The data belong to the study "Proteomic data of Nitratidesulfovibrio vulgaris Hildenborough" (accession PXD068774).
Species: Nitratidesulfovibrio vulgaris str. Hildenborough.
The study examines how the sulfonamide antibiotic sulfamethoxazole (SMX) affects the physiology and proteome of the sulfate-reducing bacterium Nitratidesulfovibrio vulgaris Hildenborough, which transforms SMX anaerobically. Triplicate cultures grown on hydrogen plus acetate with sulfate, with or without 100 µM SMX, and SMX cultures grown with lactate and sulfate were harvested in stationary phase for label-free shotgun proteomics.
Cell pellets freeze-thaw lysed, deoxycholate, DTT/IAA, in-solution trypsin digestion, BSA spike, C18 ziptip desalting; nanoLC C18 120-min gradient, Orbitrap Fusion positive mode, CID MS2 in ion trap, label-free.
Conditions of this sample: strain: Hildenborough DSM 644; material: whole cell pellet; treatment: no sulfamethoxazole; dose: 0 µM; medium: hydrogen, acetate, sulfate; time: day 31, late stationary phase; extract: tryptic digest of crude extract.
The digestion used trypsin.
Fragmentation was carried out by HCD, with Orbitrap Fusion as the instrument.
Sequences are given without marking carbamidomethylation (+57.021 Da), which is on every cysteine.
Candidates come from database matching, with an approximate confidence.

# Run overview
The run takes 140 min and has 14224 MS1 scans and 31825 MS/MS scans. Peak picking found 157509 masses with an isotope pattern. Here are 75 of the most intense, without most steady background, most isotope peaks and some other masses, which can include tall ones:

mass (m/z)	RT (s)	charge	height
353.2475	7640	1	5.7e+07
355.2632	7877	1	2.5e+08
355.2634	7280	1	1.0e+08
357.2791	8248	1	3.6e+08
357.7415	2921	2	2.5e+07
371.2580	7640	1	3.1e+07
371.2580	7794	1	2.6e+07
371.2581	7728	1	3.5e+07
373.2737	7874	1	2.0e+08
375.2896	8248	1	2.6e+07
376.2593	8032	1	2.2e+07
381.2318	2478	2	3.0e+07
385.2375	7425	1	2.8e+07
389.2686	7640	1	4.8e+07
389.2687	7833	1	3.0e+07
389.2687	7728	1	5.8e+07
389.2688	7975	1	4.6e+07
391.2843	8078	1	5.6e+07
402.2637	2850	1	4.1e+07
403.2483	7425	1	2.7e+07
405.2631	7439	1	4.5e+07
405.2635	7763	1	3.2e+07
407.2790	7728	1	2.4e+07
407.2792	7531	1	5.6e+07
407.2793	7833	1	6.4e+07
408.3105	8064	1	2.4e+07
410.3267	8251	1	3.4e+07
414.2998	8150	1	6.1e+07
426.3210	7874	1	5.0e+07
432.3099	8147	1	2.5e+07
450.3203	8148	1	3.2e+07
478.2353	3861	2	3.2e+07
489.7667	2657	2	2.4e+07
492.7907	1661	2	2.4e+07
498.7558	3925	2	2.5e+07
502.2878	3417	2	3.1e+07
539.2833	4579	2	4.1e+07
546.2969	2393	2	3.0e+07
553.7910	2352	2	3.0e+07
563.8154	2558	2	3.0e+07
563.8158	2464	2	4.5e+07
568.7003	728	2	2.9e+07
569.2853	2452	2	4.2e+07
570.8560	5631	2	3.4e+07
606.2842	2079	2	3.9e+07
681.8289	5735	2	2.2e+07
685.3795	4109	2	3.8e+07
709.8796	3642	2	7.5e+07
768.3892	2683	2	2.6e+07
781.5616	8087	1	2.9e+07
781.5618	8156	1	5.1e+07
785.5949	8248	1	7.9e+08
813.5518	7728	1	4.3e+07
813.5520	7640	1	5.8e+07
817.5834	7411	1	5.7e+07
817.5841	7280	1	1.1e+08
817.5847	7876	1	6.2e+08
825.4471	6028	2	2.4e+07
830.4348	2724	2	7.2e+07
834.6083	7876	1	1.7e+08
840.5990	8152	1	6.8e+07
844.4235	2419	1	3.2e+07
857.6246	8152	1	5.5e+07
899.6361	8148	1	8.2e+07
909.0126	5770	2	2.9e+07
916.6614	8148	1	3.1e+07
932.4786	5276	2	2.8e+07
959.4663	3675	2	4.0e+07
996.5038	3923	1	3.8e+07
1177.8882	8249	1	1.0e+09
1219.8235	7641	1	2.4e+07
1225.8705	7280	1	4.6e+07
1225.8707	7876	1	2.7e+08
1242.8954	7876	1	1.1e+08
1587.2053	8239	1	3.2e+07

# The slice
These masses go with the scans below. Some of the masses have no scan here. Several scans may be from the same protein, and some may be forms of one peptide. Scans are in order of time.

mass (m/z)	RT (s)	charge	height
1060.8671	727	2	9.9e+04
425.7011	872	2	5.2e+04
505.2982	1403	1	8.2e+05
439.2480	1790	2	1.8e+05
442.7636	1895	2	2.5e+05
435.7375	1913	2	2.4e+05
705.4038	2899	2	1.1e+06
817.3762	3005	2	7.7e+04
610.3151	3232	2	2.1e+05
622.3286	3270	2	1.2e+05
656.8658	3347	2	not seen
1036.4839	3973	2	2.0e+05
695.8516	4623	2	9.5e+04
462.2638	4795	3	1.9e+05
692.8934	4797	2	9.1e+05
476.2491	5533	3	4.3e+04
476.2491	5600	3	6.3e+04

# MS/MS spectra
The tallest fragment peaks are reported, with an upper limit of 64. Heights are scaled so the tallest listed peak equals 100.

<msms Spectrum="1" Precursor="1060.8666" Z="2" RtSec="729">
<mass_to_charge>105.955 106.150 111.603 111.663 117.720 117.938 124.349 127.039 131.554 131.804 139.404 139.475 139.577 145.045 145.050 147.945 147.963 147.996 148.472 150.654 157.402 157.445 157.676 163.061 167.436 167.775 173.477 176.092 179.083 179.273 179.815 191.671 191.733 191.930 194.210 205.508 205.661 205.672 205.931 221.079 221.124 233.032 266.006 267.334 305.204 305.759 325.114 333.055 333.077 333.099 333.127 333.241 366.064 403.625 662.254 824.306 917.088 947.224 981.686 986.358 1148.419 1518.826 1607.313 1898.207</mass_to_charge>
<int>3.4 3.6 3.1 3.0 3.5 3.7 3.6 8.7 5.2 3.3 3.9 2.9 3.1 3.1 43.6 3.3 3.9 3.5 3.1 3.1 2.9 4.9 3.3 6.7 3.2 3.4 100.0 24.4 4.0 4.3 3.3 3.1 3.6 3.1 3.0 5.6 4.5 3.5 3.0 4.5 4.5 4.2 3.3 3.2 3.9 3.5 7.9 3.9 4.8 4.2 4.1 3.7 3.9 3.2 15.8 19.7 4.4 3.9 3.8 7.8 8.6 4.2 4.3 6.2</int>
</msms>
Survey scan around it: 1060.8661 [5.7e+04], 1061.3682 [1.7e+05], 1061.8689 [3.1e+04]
Assignment: no confident match

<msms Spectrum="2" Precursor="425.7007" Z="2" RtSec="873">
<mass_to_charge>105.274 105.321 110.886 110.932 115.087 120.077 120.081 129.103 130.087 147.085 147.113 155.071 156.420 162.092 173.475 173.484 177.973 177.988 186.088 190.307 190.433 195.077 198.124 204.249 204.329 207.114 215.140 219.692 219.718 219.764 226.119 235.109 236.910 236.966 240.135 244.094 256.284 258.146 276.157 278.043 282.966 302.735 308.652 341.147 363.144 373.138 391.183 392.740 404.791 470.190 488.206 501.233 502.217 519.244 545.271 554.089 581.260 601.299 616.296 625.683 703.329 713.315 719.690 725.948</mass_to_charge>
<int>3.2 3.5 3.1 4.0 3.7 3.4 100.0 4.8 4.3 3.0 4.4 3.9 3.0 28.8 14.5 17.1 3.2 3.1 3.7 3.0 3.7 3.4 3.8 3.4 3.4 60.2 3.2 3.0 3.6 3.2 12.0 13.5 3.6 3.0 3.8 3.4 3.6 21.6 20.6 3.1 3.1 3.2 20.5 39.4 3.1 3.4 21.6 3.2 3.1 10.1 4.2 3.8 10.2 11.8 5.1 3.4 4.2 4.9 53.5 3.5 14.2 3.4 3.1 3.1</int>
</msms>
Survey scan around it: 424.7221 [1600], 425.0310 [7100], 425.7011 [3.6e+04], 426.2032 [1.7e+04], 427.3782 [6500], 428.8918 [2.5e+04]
Assignment: FSPQDEK (0.99)
Ions assigned:
147.11 y(1)
276.16 y(2)
391.18 y(3)
519.24 y(4)
616.30 y(5)
308.65 y(5) 2+
703.33 y(6)
235.11 b(2)
129.10 y(1)-H2O
130.09 y(1)-NH3
258.15 y(2)-H2O
501.23 y(4)-H2O
502.22 y(4)-NH3
207.11 a(2)
198.12 int PQ-CO
226.12 int PQ
244.09 int QD
341.15 int PQD
373.14 int QDE
470.19 int PQDE
120.08 imm. F

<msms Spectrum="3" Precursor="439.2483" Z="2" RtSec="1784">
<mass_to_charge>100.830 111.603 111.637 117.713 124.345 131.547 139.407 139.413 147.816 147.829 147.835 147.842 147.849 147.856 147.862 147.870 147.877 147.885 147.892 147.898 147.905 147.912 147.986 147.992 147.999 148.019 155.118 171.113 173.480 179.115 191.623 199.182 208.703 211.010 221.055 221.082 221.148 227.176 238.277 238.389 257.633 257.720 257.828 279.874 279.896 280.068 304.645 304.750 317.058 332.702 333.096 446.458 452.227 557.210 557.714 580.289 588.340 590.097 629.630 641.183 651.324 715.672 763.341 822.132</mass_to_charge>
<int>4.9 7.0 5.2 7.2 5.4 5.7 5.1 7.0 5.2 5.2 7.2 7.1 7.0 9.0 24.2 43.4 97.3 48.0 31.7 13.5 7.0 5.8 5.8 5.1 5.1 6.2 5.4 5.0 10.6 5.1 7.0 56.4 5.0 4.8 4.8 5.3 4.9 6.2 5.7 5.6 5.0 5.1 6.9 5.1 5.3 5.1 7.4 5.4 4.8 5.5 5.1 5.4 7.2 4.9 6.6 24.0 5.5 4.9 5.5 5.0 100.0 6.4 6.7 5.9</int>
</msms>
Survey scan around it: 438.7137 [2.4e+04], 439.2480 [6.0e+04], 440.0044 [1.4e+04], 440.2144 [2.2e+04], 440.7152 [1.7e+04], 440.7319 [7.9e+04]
Assignment: IIAGAYGGR (0.90)
Ions assigned:
452.23 y(4)
580.29 y(6)
651.32 y(7)
227.18 b(2)
199.18 a(2)

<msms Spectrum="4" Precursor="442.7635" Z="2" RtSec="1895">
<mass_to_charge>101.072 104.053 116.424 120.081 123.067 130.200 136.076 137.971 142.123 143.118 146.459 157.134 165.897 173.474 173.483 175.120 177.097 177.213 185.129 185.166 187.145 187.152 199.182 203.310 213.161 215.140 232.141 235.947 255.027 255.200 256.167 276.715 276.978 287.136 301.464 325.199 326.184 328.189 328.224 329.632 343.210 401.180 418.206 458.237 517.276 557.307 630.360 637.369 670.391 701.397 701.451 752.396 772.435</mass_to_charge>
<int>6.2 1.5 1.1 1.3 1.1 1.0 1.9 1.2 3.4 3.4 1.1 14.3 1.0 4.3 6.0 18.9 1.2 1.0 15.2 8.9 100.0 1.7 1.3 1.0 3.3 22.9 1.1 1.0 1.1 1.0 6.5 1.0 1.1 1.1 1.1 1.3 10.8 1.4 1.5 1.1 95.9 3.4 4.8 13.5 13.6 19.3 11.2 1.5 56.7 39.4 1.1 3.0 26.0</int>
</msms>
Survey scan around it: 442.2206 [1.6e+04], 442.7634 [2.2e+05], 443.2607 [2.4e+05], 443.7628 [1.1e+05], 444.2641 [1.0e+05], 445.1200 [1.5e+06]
Assignment: TIIVDPAR (0.99)
Ions assigned:
175.12 y(1)
343.21 y(3)
458.24 y(4)
557.31 y(5)
670.39 y(6)
215.14 b(2)
328.22 b(3)
325.20 y(3)-H2O
326.18 y(3)-NH3
187.15 a(2)
185.17 int IV-CO
213.16 int IV
328.19 int IVD
Likely also present: IAALVNER [z=2] - b(2) 185.13, b(3) 256.17, y(3) 418.21, y(4) 517.28, y(5) 630.36, y(6) 701.40, y(7) 772.44

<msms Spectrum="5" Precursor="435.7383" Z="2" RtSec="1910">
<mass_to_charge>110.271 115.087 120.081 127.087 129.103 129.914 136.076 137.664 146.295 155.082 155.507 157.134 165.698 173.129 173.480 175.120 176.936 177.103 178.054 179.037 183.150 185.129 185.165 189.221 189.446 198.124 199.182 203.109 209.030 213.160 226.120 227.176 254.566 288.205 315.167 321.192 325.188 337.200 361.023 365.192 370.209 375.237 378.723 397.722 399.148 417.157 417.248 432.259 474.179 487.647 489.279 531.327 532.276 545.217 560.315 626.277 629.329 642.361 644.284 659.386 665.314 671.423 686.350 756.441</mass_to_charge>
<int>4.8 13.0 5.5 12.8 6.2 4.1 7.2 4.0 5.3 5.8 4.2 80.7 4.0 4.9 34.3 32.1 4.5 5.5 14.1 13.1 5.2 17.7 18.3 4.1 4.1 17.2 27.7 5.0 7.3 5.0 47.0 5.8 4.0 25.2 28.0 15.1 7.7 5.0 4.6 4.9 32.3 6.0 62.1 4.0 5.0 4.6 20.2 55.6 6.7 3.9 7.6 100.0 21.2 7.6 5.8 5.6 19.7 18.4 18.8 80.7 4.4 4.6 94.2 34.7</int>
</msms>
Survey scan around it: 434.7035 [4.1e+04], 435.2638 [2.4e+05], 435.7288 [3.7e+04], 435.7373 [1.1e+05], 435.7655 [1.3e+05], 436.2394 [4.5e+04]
Assignment: ALGPDELR (0.95)
Ions assigned:
175.12 y(1)
288.21 y(2)
417.25 y(3)
532.28 y(4)
629.33 y(5)
315.17 y(5) 2+
686.35 y(6)
185.13 b(2)
321.19 b(4)-H2O
157.13 a(2)

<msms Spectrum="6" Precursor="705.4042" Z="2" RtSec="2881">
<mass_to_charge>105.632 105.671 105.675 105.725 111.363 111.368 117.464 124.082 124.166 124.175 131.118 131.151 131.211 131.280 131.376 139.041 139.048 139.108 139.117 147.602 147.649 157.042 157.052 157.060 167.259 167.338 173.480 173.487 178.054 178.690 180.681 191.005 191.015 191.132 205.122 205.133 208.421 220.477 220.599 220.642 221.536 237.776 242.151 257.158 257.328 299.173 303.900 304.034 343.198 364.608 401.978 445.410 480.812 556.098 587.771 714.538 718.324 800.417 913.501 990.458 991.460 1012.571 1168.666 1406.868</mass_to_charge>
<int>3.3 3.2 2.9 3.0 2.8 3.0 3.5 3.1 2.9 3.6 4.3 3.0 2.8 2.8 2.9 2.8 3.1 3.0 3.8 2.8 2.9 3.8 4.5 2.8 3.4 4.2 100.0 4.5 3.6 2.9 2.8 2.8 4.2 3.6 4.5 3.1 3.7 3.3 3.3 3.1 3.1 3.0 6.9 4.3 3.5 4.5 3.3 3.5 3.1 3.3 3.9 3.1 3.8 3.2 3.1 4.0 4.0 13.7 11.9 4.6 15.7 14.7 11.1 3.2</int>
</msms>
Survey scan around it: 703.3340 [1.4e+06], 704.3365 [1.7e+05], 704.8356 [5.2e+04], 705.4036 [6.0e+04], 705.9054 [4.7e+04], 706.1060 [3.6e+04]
Assignment: LQGVVLPEAASTPK (0.90)
Ions assigned:
800.42 y(8)
913.50 y(9)
1012.57 y(10)
1168.67 y(12)
242.15 b(2)
299.17 b(3)

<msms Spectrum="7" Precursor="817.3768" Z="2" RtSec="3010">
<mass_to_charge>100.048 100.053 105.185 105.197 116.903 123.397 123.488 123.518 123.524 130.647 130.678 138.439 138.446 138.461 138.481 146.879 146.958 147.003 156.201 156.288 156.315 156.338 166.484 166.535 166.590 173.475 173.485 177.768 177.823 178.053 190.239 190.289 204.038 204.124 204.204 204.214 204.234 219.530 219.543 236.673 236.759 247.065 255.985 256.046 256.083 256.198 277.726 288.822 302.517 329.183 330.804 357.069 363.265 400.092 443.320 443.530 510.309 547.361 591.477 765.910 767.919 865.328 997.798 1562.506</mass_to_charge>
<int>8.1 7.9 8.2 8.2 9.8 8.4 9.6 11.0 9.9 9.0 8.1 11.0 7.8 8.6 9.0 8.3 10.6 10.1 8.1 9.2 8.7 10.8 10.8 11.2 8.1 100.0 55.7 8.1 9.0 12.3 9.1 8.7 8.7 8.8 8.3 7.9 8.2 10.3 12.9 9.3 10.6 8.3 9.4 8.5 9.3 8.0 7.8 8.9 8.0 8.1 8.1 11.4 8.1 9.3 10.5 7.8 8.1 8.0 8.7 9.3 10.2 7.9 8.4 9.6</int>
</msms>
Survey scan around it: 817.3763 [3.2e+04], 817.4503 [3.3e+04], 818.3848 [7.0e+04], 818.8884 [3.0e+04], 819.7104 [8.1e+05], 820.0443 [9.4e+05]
Assignment: unidentified

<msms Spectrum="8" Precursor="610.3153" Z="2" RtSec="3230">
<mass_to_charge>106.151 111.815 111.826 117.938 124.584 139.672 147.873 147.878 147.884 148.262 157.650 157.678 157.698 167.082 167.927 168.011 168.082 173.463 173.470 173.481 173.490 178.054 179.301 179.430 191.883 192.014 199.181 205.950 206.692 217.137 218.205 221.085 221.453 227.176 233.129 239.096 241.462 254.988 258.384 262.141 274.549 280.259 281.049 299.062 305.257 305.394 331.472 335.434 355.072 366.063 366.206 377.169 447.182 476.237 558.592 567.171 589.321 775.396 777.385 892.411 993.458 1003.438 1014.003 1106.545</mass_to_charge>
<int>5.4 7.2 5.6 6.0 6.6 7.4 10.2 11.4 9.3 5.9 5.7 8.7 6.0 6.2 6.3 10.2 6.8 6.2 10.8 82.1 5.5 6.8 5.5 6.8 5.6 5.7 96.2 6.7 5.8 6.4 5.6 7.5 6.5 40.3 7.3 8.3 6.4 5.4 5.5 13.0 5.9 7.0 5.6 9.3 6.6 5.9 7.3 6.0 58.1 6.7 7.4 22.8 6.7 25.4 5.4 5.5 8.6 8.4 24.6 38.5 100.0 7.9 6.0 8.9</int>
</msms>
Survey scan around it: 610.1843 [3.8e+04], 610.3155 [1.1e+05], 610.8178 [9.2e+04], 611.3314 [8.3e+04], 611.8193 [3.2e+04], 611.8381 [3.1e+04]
Assignment: ILTN[+0.9840]GMLVDDK (0.99)
Ions assigned:
262.14 y(2)
377.17 y(3)
476.24 y(4)
589.32 y(5)
777.39 y(7)
892.41 y(8)
993.46 y(9)
1106.55 y(10)
227.18 b(2)
199.18 a(2)

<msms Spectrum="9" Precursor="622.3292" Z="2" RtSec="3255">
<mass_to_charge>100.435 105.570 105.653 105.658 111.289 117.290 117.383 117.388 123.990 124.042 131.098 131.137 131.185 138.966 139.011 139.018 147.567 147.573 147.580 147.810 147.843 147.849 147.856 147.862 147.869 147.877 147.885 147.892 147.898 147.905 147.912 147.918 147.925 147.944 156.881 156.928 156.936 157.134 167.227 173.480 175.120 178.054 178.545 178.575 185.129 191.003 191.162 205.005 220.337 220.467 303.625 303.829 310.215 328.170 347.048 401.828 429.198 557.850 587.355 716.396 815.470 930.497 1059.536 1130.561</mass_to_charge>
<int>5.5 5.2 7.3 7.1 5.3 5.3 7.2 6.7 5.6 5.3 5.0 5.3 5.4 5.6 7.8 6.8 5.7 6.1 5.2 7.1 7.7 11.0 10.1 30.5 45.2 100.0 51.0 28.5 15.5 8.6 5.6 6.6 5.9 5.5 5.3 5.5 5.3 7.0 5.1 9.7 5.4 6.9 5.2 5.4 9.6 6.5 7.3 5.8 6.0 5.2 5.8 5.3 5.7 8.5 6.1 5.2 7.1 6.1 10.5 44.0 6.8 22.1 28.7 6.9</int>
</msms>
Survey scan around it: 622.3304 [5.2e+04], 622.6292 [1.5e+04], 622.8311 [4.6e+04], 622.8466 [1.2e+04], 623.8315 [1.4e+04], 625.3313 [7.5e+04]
Assignment: LAEDVEAIVER (0.99)
Ions assigned:
175.12 y(1)
587.36 y(5)
716.40 y(6)
815.47 y(7)
930.50 y(8)
1059.54 y(9)
1130.56 y(10)
185.13 b(2)
429.20 b(4)
157.13 a(2)

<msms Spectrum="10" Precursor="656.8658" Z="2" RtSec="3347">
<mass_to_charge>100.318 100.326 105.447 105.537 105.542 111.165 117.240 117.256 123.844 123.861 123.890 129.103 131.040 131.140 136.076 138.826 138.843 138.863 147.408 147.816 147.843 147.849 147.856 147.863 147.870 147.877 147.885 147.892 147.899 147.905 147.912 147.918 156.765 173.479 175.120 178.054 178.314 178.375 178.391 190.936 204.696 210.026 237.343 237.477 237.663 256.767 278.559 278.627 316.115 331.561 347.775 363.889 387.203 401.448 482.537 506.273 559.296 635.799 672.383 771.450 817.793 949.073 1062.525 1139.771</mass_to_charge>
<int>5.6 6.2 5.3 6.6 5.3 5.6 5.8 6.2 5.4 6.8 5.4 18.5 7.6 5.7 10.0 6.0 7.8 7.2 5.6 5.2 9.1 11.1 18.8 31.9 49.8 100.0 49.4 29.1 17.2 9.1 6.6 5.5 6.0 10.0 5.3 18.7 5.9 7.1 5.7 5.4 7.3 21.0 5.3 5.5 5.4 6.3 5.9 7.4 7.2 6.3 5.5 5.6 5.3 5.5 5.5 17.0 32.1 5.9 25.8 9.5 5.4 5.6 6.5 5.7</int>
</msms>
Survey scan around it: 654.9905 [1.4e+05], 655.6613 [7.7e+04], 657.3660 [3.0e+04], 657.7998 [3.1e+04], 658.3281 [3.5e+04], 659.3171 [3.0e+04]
Assignment: IDEALVLGAGGAAR (0.65)
Ions assigned:
175.12 y(1)
559.30 y(7)
672.38 y(8)
771.45 y(9)

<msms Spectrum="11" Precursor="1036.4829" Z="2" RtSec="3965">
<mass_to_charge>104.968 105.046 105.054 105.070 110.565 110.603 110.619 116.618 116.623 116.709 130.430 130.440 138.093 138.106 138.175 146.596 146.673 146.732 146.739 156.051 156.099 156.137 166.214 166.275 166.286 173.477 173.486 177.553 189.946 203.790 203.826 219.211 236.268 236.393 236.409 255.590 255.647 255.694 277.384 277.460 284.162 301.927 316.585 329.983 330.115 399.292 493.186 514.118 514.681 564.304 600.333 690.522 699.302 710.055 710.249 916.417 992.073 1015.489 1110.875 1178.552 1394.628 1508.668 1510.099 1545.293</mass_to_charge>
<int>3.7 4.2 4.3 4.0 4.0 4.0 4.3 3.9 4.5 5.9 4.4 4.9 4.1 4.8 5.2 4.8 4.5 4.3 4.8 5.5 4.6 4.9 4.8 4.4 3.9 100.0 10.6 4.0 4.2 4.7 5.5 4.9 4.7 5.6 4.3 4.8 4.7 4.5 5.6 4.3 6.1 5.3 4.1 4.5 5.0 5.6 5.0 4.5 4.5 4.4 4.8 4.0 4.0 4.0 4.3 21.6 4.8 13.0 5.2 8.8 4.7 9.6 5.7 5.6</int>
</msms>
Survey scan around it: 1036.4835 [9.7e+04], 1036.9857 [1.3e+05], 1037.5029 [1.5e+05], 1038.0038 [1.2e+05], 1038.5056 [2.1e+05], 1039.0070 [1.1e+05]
Assignment: LSTYVNSEYVSAYAEGYR (0.90)
Ions assigned:
916.42 y(8)
1015.49 y(9)
1178.55 y(10)
1394.63 y(12)
1508.67 y(13)
564.30 b(5)
284.16 b(3)-H2O

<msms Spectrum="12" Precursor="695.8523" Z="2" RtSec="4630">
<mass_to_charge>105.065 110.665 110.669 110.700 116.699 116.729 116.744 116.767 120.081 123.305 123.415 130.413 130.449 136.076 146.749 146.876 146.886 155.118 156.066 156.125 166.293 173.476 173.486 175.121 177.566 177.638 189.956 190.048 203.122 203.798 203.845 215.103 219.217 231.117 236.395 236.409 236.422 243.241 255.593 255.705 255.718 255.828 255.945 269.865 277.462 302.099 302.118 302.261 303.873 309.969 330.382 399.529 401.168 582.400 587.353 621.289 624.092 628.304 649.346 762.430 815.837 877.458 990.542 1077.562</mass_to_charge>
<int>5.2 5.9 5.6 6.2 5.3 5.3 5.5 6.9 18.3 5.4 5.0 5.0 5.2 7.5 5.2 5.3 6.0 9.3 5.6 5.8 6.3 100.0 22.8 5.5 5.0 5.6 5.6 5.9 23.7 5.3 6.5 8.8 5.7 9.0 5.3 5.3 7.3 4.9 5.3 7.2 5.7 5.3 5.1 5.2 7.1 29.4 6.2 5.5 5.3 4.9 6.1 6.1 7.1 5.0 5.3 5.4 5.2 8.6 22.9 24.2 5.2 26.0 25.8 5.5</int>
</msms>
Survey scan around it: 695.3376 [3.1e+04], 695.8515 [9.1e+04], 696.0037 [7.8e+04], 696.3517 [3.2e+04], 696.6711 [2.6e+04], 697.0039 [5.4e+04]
Assignment: ADDVLDLGFAAGAR (0.90)
Ions assigned:
175.12 y(1)
649.35 y(7)
762.43 y(8)
877.46 y(9)
990.54 y(10)
302.10 b(3)
401.17 b(4)
120.08 imm. F

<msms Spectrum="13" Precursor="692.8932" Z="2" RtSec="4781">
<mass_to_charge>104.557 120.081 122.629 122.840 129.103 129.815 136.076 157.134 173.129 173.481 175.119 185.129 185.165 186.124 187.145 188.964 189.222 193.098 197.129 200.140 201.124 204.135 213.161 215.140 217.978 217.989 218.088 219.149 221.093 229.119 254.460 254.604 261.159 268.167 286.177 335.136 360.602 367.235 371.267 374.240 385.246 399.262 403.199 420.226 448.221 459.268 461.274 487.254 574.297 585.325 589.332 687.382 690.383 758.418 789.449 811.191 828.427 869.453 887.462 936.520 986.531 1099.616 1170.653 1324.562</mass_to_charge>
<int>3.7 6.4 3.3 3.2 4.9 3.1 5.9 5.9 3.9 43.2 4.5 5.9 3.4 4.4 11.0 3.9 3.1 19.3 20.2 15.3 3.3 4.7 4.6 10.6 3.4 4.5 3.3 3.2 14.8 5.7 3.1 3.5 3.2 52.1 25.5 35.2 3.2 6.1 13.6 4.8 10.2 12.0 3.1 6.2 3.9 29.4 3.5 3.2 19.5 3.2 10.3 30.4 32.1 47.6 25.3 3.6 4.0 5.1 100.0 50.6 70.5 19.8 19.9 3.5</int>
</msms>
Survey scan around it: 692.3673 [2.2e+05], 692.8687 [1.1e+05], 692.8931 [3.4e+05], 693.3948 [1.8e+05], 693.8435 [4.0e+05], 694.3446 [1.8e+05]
Assignment: LTALVEALDANVR (0.99)
Ions assigned:
175.12 y(1)
459.27 y(4)
574.30 y(5)
687.38 y(6)
758.42 y(7)
887.46 y(8)
986.53 y(9)
1099.62 y(10)
1170.65 y(11)
215.14 b(2)
286.18 b(3)
399.26 b(4)
869.45 y(8)-H2O
197.13 b(2)-H2O
268.17 b(3)-H2O
187.15 a(2)
371.27 a(4)
157.13 int AL-CO
185.13 int AL
185.17 int LV-CO
201.12 int VE-CO
213.16 int LV
229.12 int VE
385.25 int TALV
Likely also present: GYNIFVTGASGIGK [z=2] - y(2) 204.14, b(2) 221.09, b(3) 335.14, y(4) 374.24, b(4) 448.22, y(5) 461.27, y(7) 589.33, y(8) 690.38, y(9) 789.45, y(10) 936.52

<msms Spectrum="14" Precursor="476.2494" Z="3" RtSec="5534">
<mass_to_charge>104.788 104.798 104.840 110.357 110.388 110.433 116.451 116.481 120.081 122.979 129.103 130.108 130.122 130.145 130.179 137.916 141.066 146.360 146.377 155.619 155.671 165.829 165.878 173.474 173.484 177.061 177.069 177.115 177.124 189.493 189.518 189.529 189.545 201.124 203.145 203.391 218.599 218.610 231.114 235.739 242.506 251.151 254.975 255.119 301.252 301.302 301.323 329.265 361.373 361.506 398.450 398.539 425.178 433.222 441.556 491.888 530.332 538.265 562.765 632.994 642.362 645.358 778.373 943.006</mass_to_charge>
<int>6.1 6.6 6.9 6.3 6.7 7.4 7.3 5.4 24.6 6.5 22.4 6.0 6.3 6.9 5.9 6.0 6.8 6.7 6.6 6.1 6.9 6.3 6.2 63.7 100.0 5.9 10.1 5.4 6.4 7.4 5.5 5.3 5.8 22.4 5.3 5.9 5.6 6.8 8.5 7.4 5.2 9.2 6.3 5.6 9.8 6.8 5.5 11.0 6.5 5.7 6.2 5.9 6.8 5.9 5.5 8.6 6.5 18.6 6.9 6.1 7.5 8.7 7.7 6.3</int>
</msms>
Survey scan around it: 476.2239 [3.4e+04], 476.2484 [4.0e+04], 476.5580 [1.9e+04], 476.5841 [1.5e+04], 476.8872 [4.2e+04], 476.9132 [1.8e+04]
Assignment: HISEAPFDEIIR (0.90)
Ions assigned:
530.33 y(4)
645.36 y(5)
251.15 b(2)
538.27 b(5)
120.08 imm. F

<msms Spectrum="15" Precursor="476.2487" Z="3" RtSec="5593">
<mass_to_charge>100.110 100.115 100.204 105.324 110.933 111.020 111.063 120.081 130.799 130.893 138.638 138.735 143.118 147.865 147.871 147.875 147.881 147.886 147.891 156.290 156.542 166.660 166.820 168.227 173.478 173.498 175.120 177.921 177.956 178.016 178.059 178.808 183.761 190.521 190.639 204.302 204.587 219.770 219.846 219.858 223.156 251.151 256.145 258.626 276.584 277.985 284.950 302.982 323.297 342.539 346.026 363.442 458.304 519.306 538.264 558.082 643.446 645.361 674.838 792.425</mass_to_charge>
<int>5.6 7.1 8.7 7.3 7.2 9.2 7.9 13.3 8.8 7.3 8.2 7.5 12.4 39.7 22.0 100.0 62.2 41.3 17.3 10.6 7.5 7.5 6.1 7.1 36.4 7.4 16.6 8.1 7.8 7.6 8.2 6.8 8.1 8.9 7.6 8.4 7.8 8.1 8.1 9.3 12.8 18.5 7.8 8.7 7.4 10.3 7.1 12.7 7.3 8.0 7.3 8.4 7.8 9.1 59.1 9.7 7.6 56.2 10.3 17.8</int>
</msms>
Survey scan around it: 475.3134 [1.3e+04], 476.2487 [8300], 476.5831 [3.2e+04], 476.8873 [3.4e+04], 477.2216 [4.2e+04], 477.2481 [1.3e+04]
Same precursor as scan 14. Recurring here: scan 14's b(2), b(5) and y(5).
Assignment: HISEAPFDEIIR (0.90)
Ions assigned:
175.12 y(1)
645.36 y(5)
792.43 y(6)
251.15 b(2)
538.26 b(5)
223.16 a(2)
120.08 imm. F

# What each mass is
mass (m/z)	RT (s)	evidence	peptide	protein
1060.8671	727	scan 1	unassigned	-
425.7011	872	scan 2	FSPQDEK	Radical SAM domain protein (Q72WL4)
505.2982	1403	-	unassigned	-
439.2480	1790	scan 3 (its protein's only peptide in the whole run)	IIAGAYGGR	Methyltransferase, putative (Q72BV3) (rests on one peptide)
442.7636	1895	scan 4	TIIVDPAR	Radical SAM domain protein (Q72WL4)
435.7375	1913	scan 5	ALGPDELR	Radical SAM domain protein (Q72WL4)
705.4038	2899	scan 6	LQGVVLPEAASTPK	Uncharacterized protein (Q72C76)
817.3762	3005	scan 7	unassigned	-
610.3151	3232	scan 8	ILTN[+0.9840]GMLVDDK	Radical SAM domain protein (Q72WL4)
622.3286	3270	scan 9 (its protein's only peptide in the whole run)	LAEDVEAIVER	Fusaric acid resistance protein conserved region (Q72FY6) (rests on one peptide)
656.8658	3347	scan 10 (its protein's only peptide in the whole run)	IDEALVLGAGGAAR (uncertain)	aroE, if the peptide is right (rests on one peptide)
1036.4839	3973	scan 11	LSTYVNSEYVSAYAEGYR	Radical SAM domain protein (Q72WL4)
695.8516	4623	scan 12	ADDVLDLGFAAGAR	Uncharacterized protein (Q72C76)
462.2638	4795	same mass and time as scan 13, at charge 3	LTALVEALDANVR	Uncharacterized protein (Q72C76)
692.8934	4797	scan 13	LTALVEALDANVR	Uncharacterized protein (Q72C76)
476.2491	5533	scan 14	HISEAPFDEIIR	Radical SAM domain protein (Q72WL4)
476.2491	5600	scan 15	HISEAPFDEIIR	Radical SAM domain protein (Q72WL4)

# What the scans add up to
- Scans 2, 4, 5, 8, 11, 14 and 15: 6 peptides of Radical SAM domain protein (DVUA0075, Q72WL4). These scans cover residues 12-19, 83-90, 220-230, 380-391, 415-432 and 447-453 of its 468 residues.
- Scans 6, 12 and 13: 3 peptides of Uncharacterized protein (DVU_1408, Q72C76). These scans cover residues 38-50 and 55-82 of its 100 residues.